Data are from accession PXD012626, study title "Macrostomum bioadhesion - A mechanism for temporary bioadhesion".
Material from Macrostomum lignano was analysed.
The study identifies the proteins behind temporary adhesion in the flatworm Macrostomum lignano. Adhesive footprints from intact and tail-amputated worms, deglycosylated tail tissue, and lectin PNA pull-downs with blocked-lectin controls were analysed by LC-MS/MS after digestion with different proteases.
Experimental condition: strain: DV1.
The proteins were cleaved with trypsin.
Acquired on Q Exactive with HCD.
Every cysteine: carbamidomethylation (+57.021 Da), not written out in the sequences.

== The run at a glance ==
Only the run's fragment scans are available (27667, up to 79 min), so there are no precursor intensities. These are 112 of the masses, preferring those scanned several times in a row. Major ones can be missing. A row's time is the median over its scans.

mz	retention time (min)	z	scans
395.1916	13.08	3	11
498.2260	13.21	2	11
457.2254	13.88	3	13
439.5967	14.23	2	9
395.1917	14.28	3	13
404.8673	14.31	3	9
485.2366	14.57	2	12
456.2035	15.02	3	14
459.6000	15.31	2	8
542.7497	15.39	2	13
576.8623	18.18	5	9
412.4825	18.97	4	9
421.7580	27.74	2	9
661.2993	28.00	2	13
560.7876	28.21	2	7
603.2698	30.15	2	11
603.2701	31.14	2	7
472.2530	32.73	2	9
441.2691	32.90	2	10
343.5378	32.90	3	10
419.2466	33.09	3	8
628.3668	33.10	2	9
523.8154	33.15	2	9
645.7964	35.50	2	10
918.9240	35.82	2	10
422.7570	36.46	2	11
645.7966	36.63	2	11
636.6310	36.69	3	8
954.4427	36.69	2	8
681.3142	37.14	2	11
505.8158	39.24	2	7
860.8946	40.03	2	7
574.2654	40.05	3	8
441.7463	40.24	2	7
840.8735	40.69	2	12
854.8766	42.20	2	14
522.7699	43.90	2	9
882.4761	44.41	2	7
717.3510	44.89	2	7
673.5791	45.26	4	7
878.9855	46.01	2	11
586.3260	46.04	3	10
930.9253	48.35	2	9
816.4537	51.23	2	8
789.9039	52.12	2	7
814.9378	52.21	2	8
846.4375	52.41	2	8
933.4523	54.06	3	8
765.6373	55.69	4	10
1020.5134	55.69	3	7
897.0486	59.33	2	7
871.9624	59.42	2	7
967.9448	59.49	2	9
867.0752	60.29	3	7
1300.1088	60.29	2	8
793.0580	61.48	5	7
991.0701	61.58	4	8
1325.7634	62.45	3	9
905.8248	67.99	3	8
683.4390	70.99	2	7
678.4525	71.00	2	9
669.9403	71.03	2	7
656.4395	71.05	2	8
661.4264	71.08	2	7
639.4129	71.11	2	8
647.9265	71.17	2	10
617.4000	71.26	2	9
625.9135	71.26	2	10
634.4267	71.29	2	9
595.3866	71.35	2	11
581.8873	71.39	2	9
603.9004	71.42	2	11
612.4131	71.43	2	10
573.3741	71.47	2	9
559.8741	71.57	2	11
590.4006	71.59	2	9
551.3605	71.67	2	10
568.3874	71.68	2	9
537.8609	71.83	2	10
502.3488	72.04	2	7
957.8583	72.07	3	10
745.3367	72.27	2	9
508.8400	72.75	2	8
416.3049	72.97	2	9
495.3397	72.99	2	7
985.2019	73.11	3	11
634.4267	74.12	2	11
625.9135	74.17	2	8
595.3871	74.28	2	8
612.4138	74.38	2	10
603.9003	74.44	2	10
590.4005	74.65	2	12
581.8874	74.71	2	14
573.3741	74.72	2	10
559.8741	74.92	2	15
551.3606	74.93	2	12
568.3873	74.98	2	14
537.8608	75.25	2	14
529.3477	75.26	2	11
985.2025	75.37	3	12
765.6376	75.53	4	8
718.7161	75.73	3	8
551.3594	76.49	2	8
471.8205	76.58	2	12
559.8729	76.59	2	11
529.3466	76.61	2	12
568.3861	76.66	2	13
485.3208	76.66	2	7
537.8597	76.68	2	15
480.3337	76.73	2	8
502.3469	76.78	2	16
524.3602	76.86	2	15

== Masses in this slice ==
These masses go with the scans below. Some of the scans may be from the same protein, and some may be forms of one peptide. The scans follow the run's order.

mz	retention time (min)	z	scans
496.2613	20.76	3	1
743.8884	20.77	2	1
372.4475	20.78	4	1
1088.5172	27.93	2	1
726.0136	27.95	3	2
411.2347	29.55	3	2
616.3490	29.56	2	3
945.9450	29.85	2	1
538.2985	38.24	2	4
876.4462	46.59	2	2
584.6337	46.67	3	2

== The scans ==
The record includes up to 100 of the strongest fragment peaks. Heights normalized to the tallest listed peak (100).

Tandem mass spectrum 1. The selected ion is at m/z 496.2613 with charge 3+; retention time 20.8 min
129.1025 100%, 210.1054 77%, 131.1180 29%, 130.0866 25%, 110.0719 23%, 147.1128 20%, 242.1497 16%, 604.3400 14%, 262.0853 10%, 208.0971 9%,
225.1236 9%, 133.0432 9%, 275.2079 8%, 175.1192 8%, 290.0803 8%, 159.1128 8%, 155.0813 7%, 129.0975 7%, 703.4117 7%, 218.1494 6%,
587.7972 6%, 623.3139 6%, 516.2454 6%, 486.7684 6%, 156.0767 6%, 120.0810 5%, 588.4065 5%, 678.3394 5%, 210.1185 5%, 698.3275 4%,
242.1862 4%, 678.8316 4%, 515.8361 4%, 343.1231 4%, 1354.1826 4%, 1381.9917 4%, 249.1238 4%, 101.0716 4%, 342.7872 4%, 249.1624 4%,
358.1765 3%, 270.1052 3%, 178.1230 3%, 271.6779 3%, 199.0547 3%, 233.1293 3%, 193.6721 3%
Explained peaks: [(101.07, "immonium Q"), (110.07, "immonium H"), (129.10, "y1-18"), (130.09, "y1-17"), (133.04, "immonium C(cam)"), (147.11, "y1"), (225.12, "b2-17"), (242.15, "b2"), (275.21, "y2"), (486.77, "y8^2"), (587.80, "y10^2"), (588.41, "y5"), (623.31, "y11^2"), (678.34, "y12-18^2"), (678.83, "y12-17^2")]
Candidates, best first:
1. LQASDSCHSLLKK, probability 0.99
From: Reverse transcriptase domain-containing protein (A0A1I8I7C3)

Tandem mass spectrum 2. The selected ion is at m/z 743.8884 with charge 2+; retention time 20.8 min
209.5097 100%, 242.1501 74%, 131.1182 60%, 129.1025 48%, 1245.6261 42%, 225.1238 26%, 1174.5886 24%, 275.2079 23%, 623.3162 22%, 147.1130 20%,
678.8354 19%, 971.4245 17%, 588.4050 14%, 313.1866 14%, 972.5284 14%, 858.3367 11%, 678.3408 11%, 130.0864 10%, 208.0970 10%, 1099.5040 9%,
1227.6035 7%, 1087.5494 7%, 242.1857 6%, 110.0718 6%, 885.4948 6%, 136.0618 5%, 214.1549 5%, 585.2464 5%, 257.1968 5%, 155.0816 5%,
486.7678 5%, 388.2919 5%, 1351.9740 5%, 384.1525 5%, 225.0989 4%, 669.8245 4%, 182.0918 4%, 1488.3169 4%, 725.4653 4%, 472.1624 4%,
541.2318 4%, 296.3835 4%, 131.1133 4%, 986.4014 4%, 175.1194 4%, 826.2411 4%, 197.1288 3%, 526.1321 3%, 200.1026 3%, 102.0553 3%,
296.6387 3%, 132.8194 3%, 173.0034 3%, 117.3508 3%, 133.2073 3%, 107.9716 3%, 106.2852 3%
Same neutral mass as scan 1, in a different charge state and at about the same time. The peaks in common include that scan's b2, y1, y2, y5, y8^2 and y11^2.
Explained peaks: [(110.07, "immonium H"), (129.10, "y1-18"), (130.09, "y1-17"), (147.11, "y1"), (200.10, "int QA"), (214.15, "a2"), (225.10, "int HS"), (225.12, "b2-17"), (242.15, "b2"), (242.19, "int LK"), (257.20, "y2-18"), (275.21, "y2"), (313.19, "b3"), (388.29, "y3"), (472.16, "int SCHS"), (486.77, "y8^2"), (585.25, "b6-17"), (588.41, "y5"), (623.32, "y11^2"), (678.34, "y12-18^2"), (678.84, "y12-17^2"), (725.47, "y6"), (885.49, "y7"), (972.53, "y8"), (986.40, "b9"), (1087.55, "y9"), (1174.59, "y10"), (1245.63, "y11")]
Candidates, best first:
1. LQASDSCHSLLKK, probability 0.99
From: Reverse transcriptase domain-containing protein (A0A1I8I7C3)

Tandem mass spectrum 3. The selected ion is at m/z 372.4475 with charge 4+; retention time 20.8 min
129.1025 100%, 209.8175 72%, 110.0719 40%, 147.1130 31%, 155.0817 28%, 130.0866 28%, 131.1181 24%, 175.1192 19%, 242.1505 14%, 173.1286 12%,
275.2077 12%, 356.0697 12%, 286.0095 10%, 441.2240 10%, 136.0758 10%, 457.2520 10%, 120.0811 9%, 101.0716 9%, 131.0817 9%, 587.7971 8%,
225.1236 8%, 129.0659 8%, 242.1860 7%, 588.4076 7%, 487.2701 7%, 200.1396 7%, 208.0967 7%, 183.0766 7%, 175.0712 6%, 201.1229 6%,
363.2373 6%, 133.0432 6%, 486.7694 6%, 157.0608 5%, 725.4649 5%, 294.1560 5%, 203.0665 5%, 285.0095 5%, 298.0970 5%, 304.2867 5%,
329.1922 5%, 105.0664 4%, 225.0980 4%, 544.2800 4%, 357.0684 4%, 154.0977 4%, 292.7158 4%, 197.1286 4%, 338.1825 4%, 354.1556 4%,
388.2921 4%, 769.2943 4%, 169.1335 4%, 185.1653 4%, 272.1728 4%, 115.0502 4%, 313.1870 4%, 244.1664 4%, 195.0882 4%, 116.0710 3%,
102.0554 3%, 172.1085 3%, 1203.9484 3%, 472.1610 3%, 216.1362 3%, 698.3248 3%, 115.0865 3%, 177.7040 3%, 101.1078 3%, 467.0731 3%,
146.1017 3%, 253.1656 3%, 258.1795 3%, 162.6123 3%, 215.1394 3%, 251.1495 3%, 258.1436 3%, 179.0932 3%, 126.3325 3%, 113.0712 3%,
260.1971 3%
Same neutral mass as scan 1, at another charge and at about the same time. Shared peaks include that scan's b2, y1, y2, y5, y8^2 and y10^2.
Explained peaks: [(101.07, "immonium Q"), (101.11, "immonium K"), (110.07, "immonium H"), (129.10, "y1-18"), (130.09, "y1-17"), (133.04, "immonium C(cam)"), (147.11, "y1"), (225.12, "b2-17"), (242.15, "b2"), (258.18, "y2-17"), (275.21, "y2"), (313.19, "b3"), (338.18, "int HSL"), (363.24, "y6^2"), (388.29, "y3"), (472.16, "int SCHS"), (486.77, "y8^2"), (487.27, "y8^2 iso1"), (544.28, "y9^2"), (587.80, "y10^2"), (588.41, "y5"), (725.46, "y6")]
Candidates, best first:
1. LQASDSCHSLLKK, probability 0.99
From: Reverse transcriptase domain-containing protein (A0A1I8I7C3)

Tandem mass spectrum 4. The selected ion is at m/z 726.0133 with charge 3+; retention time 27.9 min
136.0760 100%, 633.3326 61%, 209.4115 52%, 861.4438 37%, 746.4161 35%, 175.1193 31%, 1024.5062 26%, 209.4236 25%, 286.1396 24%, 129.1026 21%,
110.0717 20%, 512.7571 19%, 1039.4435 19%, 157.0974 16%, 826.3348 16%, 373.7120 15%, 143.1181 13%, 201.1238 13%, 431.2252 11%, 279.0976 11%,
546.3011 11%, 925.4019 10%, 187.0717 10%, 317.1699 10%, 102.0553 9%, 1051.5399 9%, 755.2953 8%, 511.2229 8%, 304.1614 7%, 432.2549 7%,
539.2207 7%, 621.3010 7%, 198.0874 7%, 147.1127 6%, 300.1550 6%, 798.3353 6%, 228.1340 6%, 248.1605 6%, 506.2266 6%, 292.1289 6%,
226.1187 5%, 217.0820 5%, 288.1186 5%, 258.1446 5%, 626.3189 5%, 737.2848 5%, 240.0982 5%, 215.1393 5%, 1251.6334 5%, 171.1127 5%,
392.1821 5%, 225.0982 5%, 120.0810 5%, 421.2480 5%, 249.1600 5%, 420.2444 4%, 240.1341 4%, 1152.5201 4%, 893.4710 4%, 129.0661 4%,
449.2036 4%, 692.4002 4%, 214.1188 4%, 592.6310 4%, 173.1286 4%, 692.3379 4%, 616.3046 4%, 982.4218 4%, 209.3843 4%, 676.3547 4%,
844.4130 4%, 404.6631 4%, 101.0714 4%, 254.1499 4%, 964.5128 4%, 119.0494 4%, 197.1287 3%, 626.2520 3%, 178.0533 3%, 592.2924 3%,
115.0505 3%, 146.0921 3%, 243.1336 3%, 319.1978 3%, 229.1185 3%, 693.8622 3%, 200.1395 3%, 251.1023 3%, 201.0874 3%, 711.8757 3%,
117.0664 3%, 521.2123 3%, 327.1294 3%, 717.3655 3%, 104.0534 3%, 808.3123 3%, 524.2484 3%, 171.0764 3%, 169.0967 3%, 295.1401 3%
Explained peaks: [(101.07, "int AG-28"), (102.06, "immonium E"), (110.07, "immonium H"), (115.05, "int GG"), (117.07, "a2"), (129.07, "int AG"), (129.10, "int VG-28"), (136.08, "immonium Y"), (143.12, "int AV-28"), (157.10, "int VG"), (171.11, "int AV"), (173.13, "int IS-28"), (175.12, "y1"), (187.07, "int GE"), (198.09, "b3-18"), (201.09, "int EA"), (201.12, "int IS"), (214.12, "int VGG"), (217.08, "int SE"), (225.10, "int HS"), (228.13, "int AVG"), (229.12, "int DI"), (240.13, "int KE-18"), (251.10, "int YD-28"), (258.14, "int KE"), (279.10, "int YD"), (288.12, "int SEA"), (300.16, "int EAV"), (304.16, "y2"), (317.17, "y5^2"), (373.71, "y6^2"), (392.18, "int LYD"), (404.66, "b9-18^2"), (431.23, "y7^2"), (432.25, "y3"), (449.20, "int GLYD"), (511.22, "b12-18^2"), (512.76, "y8^2"), (521.21, "b6-18"), (539.22, "b6"), (546.30, "y4"), (616.30, "y5-17"), (626.25, "b7"), (626.32, "y11^2"), (633.33, "y5"), (737.28, "b8-18"), (746.42, "y6"), (755.30, "b8"), (798.34, "a9"), (826.33, "b9"), (844.41, "y7-17"), (861.44, "y7"), (925.40, "b10"), (982.42, "b11"), (1024.51, "y8"), (1039.44, "b12"), (1152.52, "b13"), (1251.63, "y11")]
Candidates, best first:
1. GSAGEHSEAVGGLYDISNKER, probability 0.99
From: Reverse transcriptase domain-containing protein (A0A1I8I7C3)

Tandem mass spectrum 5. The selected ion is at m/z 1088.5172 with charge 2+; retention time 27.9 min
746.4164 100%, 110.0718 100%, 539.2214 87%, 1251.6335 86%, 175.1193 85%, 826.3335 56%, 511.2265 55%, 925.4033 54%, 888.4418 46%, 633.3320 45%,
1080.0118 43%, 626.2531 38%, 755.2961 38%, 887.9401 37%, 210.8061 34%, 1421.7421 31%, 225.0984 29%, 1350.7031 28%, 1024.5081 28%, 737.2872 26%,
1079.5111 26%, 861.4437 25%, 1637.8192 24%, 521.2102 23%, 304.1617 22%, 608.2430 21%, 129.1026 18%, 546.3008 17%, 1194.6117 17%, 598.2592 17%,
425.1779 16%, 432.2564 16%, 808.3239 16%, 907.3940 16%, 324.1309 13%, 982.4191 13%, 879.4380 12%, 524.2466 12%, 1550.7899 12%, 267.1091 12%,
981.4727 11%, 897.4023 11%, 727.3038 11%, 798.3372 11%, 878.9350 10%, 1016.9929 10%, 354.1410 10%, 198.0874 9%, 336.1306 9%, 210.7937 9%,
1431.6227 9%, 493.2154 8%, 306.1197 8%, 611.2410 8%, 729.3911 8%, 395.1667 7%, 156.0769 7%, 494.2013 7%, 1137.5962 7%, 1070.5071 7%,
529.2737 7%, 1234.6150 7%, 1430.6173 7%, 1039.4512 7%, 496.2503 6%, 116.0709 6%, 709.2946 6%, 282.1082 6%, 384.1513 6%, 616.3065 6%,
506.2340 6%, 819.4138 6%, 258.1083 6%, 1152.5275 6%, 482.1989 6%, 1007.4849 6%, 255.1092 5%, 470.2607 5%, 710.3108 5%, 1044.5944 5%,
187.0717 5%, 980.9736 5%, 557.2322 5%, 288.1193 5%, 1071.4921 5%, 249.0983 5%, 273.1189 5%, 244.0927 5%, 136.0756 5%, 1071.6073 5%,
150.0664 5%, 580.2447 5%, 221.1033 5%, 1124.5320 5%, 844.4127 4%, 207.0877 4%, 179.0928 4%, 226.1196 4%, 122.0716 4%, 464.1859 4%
Same neutral mass as scan 4, in a different charge state and at about the same time. Shared peaks include scan 4's y2, y3, y4, y5, y6, y7, y8 and y11.
Explained peaks: [(110.07, "immonium H"), (136.08, "immonium Y"), (175.12, "y1"), (187.07, "int GE"), (198.09, "b3-18"), (207.09, "int HS-18"), (225.10, "int HS"), (249.10, "int EH-18"), (255.11, "b4-18"), (258.11, "int AGE"), (267.11, "int EH"), (273.12, "b4"), (288.12, "int SEA"), (304.16, "y2"), (306.12, "int GEH-18"), (324.13, "int GEH"), (336.13, "int EHS-18"), (354.14, "int EHS"), (384.15, "b5-18"), (395.17, "int AGEH"), (425.18, "int HSEA"), (432.26, "y3"), (511.23, "a6"), (521.21, "b6-18"), (529.27, "y4-17"), (539.22, "b6"), (546.30, "y4"), (598.26, "a7"), (608.24, "b7-18"), (616.31, "y5-17"), (626.25, "b7"), (633.33, "y5"), (727.30, "a8"), (729.39, "y6-17"), (737.29, "b8-18"), (746.42, "y6"), (755.30, "b8"), (798.34, "a9"), (808.32, "b9-18"), (819.41, "y15^2"), (826.33, "b9"), (844.41, "y7-17"), (861.44, "y7"), (878.94, "y16-18^2"), (879.44, "y16-18^2 iso1"), (887.94, "y16^2"), (888.44, "y16^2 iso1"), (897.40, "a10"), (907.39, "b10-18"), (925.40, "b10"), (980.97, "y18^2"), (981.47, "y18^2 iso1"), (982.42, "b11"), (1007.48, "y8-17"), (1024.51, "y8"), (1039.45, "b12"), (1079.51, "p-18^2"), (1080.01, "p-17^2"), (1124.53, "a13"), (1137.60, "y9"), (1152.53, "b13"), (1194.61, "y10"), (1234.62, "y11-17"), (1251.63, "y11"), (1350.70, "y12"), (1421.74, "y13"), (1430.62, "b15"), (1431.62, "b15 iso1"), (1550.79, "y14"), (1637.82, "y15")]
Candidates, best first:
1. GSAGEHSEAVGGLYDISNKER, probability 0.99
From: Reverse transcriptase domain-containing protein (A0A1I8I7C3)

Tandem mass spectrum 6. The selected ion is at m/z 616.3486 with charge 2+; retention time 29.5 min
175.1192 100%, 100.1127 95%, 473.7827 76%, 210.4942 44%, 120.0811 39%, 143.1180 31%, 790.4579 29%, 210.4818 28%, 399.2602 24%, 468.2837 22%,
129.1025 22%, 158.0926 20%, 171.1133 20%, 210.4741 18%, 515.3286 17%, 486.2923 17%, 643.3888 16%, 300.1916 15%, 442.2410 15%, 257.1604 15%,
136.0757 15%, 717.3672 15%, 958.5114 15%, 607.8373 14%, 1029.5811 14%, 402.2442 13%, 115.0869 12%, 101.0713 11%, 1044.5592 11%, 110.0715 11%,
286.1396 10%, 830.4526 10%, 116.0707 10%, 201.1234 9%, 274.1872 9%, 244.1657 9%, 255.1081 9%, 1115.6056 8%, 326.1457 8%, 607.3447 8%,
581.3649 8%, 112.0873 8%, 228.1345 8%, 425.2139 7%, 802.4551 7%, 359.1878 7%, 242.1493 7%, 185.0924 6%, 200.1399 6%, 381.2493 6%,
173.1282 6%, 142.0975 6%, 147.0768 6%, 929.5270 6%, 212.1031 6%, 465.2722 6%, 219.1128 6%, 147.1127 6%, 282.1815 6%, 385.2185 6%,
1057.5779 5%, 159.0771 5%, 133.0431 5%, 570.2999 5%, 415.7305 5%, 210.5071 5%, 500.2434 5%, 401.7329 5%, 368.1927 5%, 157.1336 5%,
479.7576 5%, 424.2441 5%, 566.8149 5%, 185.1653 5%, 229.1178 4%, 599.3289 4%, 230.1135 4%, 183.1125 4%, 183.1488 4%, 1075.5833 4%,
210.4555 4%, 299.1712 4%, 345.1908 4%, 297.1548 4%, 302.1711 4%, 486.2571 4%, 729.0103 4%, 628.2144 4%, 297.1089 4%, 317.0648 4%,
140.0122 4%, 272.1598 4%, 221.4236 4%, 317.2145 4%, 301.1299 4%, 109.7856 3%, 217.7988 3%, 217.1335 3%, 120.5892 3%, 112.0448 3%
Explained peaks: [(101.07, "immonium Q"), (112.09, "immonium R-17"), (120.08, "immonium F"), (143.12, "a2"), (158.09, "y1-17"), (171.11, "b2"), (175.12, "y1"), (200.14, "int QV-28"), (228.13, "int QV"), (242.15, "int QL"), (257.16, "y2-17"), (274.19, "y2"), (286.14, "b3"), (359.19, "b6^2"), (385.22, "y3-17"), (402.24, "y3"), (415.73, "b7^2"), (425.21, "b4-17"), (442.24, "b4"), (465.27, "y7-17^2"), (473.78, "y7^2"), (479.76, "b8^2"), (515.33, "y4"), (566.81, "y9^2"), (607.34, "p-18^2"), (607.84, "p-17^2"), (643.39, "y5"), (717.37, "b6"), (790.46, "y6"), (802.46, "a7"), (830.45, "b7"), (929.53, "y7-17"), (958.51, "b8"), (1029.58, "a9"), (1044.56, "y8-17"), (1057.58, "b9"), (1115.61, "y9-17")]
Candidates, best first:
1. VADRFQLQVR, probability 0.99
From: Reverse transcriptase domain-containing protein (A0A1I8I7C3)

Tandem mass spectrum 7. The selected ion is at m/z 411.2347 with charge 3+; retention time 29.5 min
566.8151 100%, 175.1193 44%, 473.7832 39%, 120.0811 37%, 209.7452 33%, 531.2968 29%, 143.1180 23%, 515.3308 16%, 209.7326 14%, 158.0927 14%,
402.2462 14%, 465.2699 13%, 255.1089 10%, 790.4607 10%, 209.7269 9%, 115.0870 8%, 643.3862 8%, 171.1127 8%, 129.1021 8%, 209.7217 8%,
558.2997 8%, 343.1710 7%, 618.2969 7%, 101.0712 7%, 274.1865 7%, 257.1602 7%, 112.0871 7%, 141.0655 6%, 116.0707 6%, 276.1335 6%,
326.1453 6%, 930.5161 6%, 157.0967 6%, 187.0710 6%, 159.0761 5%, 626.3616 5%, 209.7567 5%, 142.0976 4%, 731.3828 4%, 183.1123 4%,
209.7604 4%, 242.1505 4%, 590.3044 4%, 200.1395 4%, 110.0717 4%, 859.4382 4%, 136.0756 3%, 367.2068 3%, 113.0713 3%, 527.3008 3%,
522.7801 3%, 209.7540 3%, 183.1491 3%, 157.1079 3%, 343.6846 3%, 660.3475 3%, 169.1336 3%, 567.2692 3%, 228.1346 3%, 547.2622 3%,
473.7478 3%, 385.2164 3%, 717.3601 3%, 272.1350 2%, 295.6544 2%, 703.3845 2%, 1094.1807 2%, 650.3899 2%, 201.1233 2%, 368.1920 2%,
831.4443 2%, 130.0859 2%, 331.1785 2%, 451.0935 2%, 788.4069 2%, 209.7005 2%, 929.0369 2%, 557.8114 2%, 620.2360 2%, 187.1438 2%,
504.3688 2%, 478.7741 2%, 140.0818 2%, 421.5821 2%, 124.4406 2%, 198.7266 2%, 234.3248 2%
The same neutral mass as scan 6, at another charge and at about the same time. Shared peaks include scan 6's y1, y2, y3, y4, y5, y6, y7^2 and y9^2.
Explained peaks: [(101.07, "immonium Q"), (112.09, "immonium R-17"), (120.08, "immonium F"), (143.12, "a2"), (157.11, "y1-18"), (158.09, "y1-17"), (159.08, "int AD-28"), (171.11, "b2"), (175.12, "y1"), (187.07, "int AD"), (200.14, "int QV-28"), (228.13, "int QV"), (242.15, "int QL"), (257.16, "y2-17"), (272.14, "int DR"), (274.19, "y2"), (276.13, "int FQ"), (343.17, "int ADR"), (385.22, "y3-17"), (402.25, "y3"), (465.27, "y7-17^2"), (473.78, "y7^2"), (515.33, "y4"), (522.78, "y8-17^2"), (531.30, "y8^2"), (547.26, "int DRFQ"), (557.81, "y9-18^2"), (558.30, "y9-17^2"), (566.82, "y9^2"), (626.36, "y5-17"), (643.39, "y5"), (790.46, "y6")]
Candidates, best first:
1. VADRFQLQVR, probability 0.99
From: Reverse transcriptase domain-containing protein (A0A1I8I7C3)

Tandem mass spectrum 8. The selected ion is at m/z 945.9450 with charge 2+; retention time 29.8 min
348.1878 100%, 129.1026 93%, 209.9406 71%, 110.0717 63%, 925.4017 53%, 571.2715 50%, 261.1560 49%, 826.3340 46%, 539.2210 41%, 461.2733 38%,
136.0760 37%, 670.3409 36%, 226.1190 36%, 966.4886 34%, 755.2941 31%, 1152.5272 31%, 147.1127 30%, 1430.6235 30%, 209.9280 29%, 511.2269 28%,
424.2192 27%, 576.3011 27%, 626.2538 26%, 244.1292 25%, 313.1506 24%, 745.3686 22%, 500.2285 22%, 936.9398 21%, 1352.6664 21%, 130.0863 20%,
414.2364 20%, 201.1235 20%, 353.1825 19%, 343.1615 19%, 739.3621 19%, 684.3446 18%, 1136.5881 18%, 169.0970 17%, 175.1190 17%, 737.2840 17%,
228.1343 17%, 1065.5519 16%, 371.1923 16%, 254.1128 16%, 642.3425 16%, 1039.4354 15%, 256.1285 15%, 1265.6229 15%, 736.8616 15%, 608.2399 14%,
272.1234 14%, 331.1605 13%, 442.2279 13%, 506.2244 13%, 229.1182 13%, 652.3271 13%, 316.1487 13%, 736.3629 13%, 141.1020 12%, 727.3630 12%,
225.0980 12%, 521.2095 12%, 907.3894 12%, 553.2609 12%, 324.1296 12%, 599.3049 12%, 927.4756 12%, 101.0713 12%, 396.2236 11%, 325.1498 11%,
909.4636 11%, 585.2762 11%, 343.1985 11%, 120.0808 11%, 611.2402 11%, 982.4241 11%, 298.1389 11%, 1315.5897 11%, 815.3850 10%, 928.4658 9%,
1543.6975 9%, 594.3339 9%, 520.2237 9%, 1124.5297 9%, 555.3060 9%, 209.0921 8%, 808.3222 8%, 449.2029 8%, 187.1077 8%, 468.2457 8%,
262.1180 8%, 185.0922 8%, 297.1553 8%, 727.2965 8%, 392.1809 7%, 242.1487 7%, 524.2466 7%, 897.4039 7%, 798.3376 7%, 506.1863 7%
Compared with scan 4, this peptide measures about 285.14 Da lighter. The peaks in common include scan 4's b6, b7, b8, b9, b10, b11, b12 and b13. Moved by the same mass: scan 4's y3 to 147.11 (y1 here), y4 to 261.16 (y2 here), y5 to 348.19 (y3 here), y6 to 461.27 (y4 here), y7 to 576.30 (y5 here).
Explained peaks: [(110.07, "immonium H"), (129.10, "y1-18"), (130.09, "y1-17"), (136.08, "immonium Y"), (147.11, "y1"), (201.12, "int IS"), (225.10, "int HS"), (228.13, "int AVG"), (229.12, "int DI"), (244.13, "y2-17"), (261.16, "y2"), (298.14, "int DIS-18"), (316.15, "int DIS"), (324.13, "int GEH"), (331.16, "y3-17"), (348.19, "y3"), (392.18, "int LYD"), (449.20, "int GLYD"), (461.27, "y4"), (511.23, "b12-18^2"), (520.22, "b12^2"), (521.21, "b6-18"), (539.22, "b6"), (576.30, "y5"), (608.24, "b7-18"), (626.25, "b7"), (727.30, "a8"), (736.36, "y14-18^2"), (736.86, "y14-17^2"), (737.28, "b8-18"), (739.36, "y6"), (745.37, "y14^2"), (755.29, "b8"), (798.34, "a9"), (808.32, "b9-18"), (826.33, "b9"), (897.40, "a10"), (907.39, "b10-18"), (909.46, "y8"), (925.40, "b10"), (936.94, "p-18^2"), (966.49, "y9"), (982.42, "b11"), (1039.44, "b12"), (1065.55, "y10"), (1124.53, "a13"), (1136.59, "y11"), (1152.53, "b13"), (1265.62, "y12"), (1315.59, "b14"), (1352.67, "y13"), (1430.62, "b15"), (1543.70, "b16")]
Candidates, best first:
1. GSAGEHSEAVGGLYDISNK, probability 0.99
From: Reverse transcriptase domain-containing protein (A0A1I8I7C3)

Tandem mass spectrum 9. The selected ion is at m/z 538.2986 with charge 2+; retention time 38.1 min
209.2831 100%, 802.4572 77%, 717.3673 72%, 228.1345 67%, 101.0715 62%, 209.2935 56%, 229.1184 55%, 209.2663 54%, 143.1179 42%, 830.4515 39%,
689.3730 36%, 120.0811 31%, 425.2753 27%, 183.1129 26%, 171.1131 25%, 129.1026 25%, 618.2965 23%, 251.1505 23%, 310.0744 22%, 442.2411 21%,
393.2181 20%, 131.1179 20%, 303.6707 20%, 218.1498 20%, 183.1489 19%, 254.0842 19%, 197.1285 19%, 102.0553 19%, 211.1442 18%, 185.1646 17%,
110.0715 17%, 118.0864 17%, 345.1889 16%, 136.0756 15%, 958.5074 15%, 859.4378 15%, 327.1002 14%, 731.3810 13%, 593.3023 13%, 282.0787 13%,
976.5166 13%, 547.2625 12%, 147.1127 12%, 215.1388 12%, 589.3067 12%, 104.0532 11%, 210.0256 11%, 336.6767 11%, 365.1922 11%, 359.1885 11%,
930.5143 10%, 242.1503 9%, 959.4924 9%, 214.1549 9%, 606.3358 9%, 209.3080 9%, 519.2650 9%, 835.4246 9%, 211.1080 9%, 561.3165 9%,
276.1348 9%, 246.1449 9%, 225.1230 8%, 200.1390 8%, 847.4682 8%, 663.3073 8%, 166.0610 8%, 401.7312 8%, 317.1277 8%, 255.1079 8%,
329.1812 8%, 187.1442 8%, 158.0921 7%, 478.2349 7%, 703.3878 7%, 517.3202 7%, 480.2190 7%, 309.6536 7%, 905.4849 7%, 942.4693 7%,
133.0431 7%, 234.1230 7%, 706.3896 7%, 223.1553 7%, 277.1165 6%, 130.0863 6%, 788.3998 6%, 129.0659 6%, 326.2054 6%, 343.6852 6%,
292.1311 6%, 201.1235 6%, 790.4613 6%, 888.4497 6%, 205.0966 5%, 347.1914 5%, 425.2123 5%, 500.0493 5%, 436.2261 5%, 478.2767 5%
Against scan 7, this peptide measures about 156.10 Da lighter. The peaks in common include that scan's b2. Moved by the same mass: that scan's y2 to 118.09 (y1 here), y3 to 246.14 (y2 here).
Explained peaks: [(101.07, "immonium Q"), (118.09, "y1"), (120.08, "immonium F"), (143.12, "a2"), (171.11, "b2"), (228.13, "y2-18"), (229.12, "y2-17"), (246.14, "y2"), (359.19, "b6^2"), (425.21, "b4-17"), (442.24, "b4"), (547.26, "int DRFQ"), (561.32, "a5"), (589.31, "b5"), (689.37, "a6"), (717.37, "b6"), (790.46, "y6"), (802.46, "a7"), (830.45, "b7"), (888.45, "y7-17"), (905.48, "y7"), (930.51, "a8"), (958.51, "b8"), (959.49, "y8-17"), (976.52, "y8")]
Candidates, best first:
1. VADRFQLQV, probability 0.99
From: Reverse transcriptase domain-containing protein (A0A1I8I7C3)

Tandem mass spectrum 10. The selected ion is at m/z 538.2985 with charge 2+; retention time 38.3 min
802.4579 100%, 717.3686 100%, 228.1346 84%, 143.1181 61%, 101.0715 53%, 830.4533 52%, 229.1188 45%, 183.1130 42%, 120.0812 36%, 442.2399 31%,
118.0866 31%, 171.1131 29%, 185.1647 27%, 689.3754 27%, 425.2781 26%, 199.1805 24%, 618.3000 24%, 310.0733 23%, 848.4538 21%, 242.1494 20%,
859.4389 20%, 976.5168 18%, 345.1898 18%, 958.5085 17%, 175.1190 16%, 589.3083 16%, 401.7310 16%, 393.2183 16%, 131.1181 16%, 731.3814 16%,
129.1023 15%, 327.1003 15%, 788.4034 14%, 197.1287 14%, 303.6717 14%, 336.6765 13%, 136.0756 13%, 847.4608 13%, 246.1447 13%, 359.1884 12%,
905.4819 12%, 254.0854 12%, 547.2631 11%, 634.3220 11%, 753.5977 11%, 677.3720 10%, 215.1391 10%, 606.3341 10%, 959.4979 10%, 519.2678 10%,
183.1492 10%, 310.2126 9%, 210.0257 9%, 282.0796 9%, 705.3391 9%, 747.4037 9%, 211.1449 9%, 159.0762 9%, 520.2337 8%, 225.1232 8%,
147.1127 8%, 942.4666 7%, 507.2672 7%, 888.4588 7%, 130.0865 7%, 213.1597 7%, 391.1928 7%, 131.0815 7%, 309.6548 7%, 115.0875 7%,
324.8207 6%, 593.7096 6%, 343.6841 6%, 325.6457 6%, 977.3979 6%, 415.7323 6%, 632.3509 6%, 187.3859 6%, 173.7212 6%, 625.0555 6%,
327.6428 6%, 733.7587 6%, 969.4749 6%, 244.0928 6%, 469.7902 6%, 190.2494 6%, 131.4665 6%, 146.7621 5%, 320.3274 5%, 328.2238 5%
The same precursor as scan 9 and at about the same time. The peaks in common include scan 9's b6, b6^2, b7, b8, y1, y2, y7 and y8.
Explained peaks: [(101.07, "immonium Q"), (118.09, "y1"), (120.08, "immonium F"), (143.12, "a2"), (171.11, "b2"), (228.13, "y2-18"), (229.12, "y2-17"), (246.14, "y2"), (359.19, "b6^2"), (415.73, "b7^2"), (442.24, "b4"), (547.26, "int DRFQ"), (589.31, "b5"), (689.38, "a6"), (717.37, "b6"), (802.46, "a7"), (830.45, "b7"), (888.46, "y7-17"), (905.48, "y7"), (958.51, "b8"), (959.50, "y8-17"), (976.52, "y8")]
Candidates, best first:
1. VADRFQLQV, probability 0.99
From: Reverse transcriptase domain-containing protein (A0A1I8I7C3)

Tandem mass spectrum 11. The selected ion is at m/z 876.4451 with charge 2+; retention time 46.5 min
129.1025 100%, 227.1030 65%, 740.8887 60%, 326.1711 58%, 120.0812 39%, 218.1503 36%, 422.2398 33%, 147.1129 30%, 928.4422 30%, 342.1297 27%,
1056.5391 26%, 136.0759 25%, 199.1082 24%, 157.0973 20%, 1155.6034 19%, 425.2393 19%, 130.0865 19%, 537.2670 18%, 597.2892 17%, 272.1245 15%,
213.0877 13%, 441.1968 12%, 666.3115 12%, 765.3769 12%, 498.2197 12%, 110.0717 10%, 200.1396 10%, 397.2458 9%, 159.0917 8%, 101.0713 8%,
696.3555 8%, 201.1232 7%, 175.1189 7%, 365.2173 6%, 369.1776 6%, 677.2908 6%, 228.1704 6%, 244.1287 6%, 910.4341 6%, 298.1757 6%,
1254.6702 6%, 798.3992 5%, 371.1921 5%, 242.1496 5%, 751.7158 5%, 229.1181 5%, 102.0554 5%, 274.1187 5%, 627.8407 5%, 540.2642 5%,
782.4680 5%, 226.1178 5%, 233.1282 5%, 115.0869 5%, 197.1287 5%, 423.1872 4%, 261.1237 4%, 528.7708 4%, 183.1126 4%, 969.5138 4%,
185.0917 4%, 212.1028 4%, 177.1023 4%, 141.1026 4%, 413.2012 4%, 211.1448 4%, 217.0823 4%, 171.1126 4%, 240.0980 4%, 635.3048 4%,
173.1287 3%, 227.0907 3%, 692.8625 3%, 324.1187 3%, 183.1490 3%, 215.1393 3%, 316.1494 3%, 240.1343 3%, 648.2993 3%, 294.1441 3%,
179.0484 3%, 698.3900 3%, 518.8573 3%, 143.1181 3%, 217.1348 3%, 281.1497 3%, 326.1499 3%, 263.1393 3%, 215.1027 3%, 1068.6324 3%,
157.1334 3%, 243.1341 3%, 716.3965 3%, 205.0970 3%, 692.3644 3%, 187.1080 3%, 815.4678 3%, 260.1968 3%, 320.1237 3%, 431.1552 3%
Explained peaks: [(102.06, "immonium E"), (120.08, "immonium F"), (129.10, "a2"), (130.09, "y1-17"), (136.08, "immonium Y"), (147.11, "y1"), (157.10, "b2"), (177.10, "int GF-28"), (185.09, "int DP-28"), (187.11, "int VD-28"), (199.11, "int PE-28"), (200.14, "y2-18"), (201.12, "y2-17"), (205.10, "int GF"), (213.09, "int DP"), (215.10, "int VD"), (218.15, "y2"), (227.10, "int PE"), (228.17, "int VK"), (229.12, "int EV"), (244.13, "a3"), (263.14, "int YV"), (272.12, "b3"), (320.12, "int DGF"), (324.12, "int DPE-18"), (326.17, "int PEV"), (342.13, "int DPE"), (365.22, "y3"), (369.18, "b4"), (422.24, "y4"), (425.24, "int PEVV"), (441.20, "int VDPE"), (498.22, "b5"), (528.77, "y9^2"), (537.27, "y5"), (597.29, "b6"), (627.84, "y11^2"), (648.30, "y6-18"), (666.31, "y6"), (692.36, "y12^2"), (692.86, "y12^2 iso1"), (696.36, "b7"), (716.40, "int PEVVKY"), (740.89, "y13^2"), (765.38, "y7"), (798.40, "y14^2"), (910.43, "y8-18"), (928.44, "y8"), (969.51, "b9-18"), (1056.54, "y9"), (1155.60, "y10"), (1254.67, "y11")]
Candidates, best first:
1. GVDPEVVKYVEDGFAK, probability 0.99
From: Reverse transcriptase domain-containing protein (A0A1I8I7C3)

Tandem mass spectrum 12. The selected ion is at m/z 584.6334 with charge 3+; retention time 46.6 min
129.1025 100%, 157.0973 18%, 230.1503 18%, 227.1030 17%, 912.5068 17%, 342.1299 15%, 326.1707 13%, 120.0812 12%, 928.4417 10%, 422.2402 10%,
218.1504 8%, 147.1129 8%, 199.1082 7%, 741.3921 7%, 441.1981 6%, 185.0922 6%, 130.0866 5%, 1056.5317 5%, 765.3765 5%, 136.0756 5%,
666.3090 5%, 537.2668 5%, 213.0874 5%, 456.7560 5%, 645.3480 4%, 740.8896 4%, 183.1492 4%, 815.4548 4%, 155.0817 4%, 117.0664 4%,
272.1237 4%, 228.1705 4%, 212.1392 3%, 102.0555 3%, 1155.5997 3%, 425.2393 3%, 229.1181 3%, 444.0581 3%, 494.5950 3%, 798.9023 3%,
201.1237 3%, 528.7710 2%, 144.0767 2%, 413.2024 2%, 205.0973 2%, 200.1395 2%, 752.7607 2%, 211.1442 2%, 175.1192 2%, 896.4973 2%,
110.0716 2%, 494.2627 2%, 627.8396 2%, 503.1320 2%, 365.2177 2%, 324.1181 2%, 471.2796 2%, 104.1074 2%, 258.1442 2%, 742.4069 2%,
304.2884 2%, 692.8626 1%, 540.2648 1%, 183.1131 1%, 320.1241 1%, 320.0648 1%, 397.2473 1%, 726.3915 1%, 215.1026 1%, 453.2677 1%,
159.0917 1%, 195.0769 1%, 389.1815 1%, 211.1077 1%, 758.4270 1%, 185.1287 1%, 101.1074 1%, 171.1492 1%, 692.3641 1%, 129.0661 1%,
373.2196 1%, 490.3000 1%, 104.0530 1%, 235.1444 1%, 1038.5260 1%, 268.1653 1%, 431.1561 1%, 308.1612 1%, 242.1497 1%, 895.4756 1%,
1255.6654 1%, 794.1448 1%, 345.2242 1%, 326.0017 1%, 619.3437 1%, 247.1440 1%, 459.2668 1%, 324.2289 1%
Same neutral mass as scan 11, at another charge and at about the same time. Shared peaks include that scan's y7, y8, y9, y9^2, y10, y11^2, y12^2 and y13^2.
Explained peaks: [(101.11, "immonium K"), (102.06, "immonium E"), (120.08, "immonium F"), (129.10, "a2"), (130.09, "y1-17"), (136.08, "immonium Y"), (147.11, "y1"), (157.10, "b2"), (183.11, "y3^2"), (185.09, "int DP-28"), (199.11, "int PE-28"), (200.14, "y2-18"), (201.12, "y2-17"), (205.10, "int GF"), (211.11, "int EV-18"), (213.09, "int DP"), (215.10, "int VD"), (218.15, "y2"), (227.10, "int PE"), (228.17, "int VK"), (229.12, "int EV"), (272.12, "b3"), (308.16, "int PEV-18"), (320.12, "int DGF"), (324.12, "int DPE-18"), (326.17, "int PEV"), (342.13, "int DPE"), (365.22, "y3"), (422.24, "y4"), (425.24, "int PEVV"), (441.20, "int VDPE"), (490.30, "int VVKY"), (494.26, "b9^2"), (528.77, "y9^2"), (537.27, "y5"), (627.84, "y11^2"), (666.31, "y6"), (692.36, "y12^2"), (692.86, "y12^2 iso1"), (740.89, "y13^2"), (741.39, "y13^2 iso1"), (765.38, "y7"), (928.44, "y8"), (1038.53, "y9-18"), (1056.53, "y9"), (1155.60, "y10")]
Candidates, best first:
1. GVDPEVVKYVEDGFAK, probability 0.99
From: Reverse transcriptase domain-containing protein (A0A1I8I7C3)

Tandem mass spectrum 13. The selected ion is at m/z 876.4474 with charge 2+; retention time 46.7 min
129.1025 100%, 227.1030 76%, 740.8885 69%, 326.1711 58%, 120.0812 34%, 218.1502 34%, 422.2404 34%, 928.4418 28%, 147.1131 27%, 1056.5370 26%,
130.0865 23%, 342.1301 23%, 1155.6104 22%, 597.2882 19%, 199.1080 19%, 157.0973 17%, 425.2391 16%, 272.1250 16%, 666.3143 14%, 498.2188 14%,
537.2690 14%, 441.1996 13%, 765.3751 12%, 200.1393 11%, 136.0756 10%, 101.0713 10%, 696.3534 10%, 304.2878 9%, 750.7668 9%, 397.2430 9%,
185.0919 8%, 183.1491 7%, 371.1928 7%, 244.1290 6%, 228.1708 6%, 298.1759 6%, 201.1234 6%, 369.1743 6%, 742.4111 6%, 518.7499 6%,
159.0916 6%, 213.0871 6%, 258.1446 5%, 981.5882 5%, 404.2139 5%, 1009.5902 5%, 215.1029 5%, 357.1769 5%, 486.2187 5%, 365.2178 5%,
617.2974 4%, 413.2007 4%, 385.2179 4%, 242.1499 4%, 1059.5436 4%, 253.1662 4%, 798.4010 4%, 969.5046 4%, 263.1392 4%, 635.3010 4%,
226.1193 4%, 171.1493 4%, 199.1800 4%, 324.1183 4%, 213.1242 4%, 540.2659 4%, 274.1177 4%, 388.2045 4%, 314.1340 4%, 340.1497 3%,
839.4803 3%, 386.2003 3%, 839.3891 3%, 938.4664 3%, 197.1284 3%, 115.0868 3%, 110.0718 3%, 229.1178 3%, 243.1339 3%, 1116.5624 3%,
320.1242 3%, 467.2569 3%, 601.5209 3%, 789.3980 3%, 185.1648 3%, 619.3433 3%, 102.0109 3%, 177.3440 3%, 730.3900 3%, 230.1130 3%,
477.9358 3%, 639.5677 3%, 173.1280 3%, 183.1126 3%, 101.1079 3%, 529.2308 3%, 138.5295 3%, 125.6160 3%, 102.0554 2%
Same neutral mass as scan 12, at another charge and at about the same time. Recurring here: scan 12's y4, y5, y6, y7, y8, y9, y10 and y13^2.
Explained peaks: [(101.11, "immonium K"), (102.06, "immonium E"), (120.08, "immonium F"), (129.10, "a2"), (130.09, "y1-17"), (136.08, "immonium Y"), (147.11, "y1"), (157.10, "b2"), (185.09, "int DP-28"), (199.11, "int PE-28"), (200.14, "y2-18"), (201.12, "y2-17"), (213.09, "int DP"), (215.10, "int VD"), (218.15, "y2"), (227.10, "int PE"), (228.17, "int VK"), (229.12, "int EV"), (244.13, "a3"), (263.14, "int YV"), (272.13, "b3"), (320.12, "int DGF"), (324.12, "int DPE-18"), (326.17, "int PEV"), (342.13, "int DPE"), (365.22, "y3"), (369.17, "b4"), (404.21, "b8-17^2"), (422.24, "y4"), (425.24, "int PEVV"), (441.20, "int VDPE"), (498.22, "b5"), (537.27, "y5"), (597.29, "b6"), (666.31, "y6"), (696.35, "b7"), (740.89, "y13^2"), (765.38, "y7"), (789.40, "y14-18^2"), (798.40, "y14^2"), (928.44, "y8"), (969.50, "b9-18"), (1056.54, "y9"), (1155.61, "y10")]
Candidates, best first:
1. GVDPEVVKYVEDGFAK, probability 0.99
From: Reverse transcriptase domain-containing protein (A0A1I8I7C3)

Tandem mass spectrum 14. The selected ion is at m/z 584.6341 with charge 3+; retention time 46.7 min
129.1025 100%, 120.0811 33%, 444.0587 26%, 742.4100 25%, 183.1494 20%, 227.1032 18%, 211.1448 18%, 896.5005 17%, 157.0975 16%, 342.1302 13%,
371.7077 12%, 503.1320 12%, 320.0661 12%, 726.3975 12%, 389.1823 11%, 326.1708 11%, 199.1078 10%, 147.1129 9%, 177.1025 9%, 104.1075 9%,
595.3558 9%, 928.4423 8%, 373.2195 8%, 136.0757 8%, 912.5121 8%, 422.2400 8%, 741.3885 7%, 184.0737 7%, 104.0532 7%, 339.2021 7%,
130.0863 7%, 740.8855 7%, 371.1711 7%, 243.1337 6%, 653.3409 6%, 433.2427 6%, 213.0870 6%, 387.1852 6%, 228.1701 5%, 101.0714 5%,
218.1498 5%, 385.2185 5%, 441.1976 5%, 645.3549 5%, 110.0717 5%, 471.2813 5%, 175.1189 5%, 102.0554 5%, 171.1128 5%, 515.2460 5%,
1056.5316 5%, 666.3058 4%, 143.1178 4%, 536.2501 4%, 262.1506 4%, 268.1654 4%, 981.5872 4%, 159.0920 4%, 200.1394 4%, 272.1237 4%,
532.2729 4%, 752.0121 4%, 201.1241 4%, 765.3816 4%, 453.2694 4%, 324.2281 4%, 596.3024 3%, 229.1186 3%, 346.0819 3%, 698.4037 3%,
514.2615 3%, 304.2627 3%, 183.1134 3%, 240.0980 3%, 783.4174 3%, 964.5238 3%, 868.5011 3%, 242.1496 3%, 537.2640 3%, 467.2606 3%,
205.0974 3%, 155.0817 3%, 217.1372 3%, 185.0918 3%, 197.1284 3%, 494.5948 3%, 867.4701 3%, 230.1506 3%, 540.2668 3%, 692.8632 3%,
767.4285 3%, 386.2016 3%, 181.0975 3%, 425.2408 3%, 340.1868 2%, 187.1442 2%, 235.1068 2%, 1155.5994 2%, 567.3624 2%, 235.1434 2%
Same neutral mass as scan 13, in a different charge state and at about the same time. Shared peaks include that scan's y4, y5, y6, y7, y8, y9, y10 and y13^2.
Explained peaks: [(102.06, "immonium E"), (120.08, "immonium F"), (129.10, "a2"), (130.09, "y1-17"), (136.08, "immonium Y"), (147.11, "y1"), (157.10, "b2"), (183.11, "y3^2"), (200.14, "y2-18"), (201.12, "y2-17"), (218.15, "y2"), (272.12, "b3"), (326.17, "int PEV"), (342.13, "int DPE"), (422.24, "y4"), (425.24, "int PEVV"), (441.20, "int VDPE"), (537.26, "y5"), (666.31, "y6"), (740.89, "y13^2"), (741.39, "y13^2 iso1"), (765.38, "y7"), (928.44, "y8"), (1056.53, "y9"), (1155.60, "y10")]
Candidates, best first:
1. GVDPEVVKYVEDGFAK, probability 0.99
From: Reverse transcriptase domain-containing protein (A0A1I8I7C3)
Looks chimeric with: LRDPLMLGLPLQQEK/3 at m/z 584.33, with b3 385.22, y4 532.27, b5 595.36, y5 645.35, b6 726.40, y6 742.41, b8 896.50, y8 912.51

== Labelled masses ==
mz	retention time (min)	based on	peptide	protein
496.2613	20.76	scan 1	LQASDSCHSLLKK	Reverse transcriptase domain-containing protein (A0A1I8I7C3)
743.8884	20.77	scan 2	LQASDSCHSLLKK	Reverse transcriptase domain-containing protein (A0A1I8I7C3)
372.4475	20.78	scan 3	LQASDSCHSLLKK	Reverse transcriptase domain-containing protein (A0A1I8I7C3)
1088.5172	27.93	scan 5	GSAGEHSEAVGGLYDISNKER	Reverse transcriptase domain-containing protein (A0A1I8I7C3)
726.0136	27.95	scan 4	GSAGEHSEAVGGLYDISNKER	Reverse transcriptase domain-containing protein (A0A1I8I7C3)
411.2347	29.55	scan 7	VADRFQLQVR	Reverse transcriptase domain-containing protein (A0A1I8I7C3)
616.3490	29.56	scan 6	VADRFQLQVR	Reverse transcriptase domain-containing protein (A0A1I8I7C3)
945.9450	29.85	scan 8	GSAGEHSEAVGGLYDISNK	Reverse transcriptase domain-containing protein (A0A1I8I7C3)
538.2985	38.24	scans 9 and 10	VADRFQLQV	Reverse transcriptase domain-containing protein (A0A1I8I7C3)
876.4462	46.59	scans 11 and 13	GVDPEVVKYVEDGFAK	Reverse transcriptase domain-containing protein (A0A1I8I7C3)
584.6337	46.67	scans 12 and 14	GVDPEVVKYVEDGFAK	Reverse transcriptase domain-containing protein (A0A1I8I7C3)

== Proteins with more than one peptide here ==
- Scans 1, 2, 3, 4, 5, 6, 7, 8, 9, 10, 11, 12, 13 and 14: 6 peptides of Reverse transcriptase domain-containing protein (A0A1I8I7C3). These scans cover residues 929-959 and 988-1016 of its 2047 residues.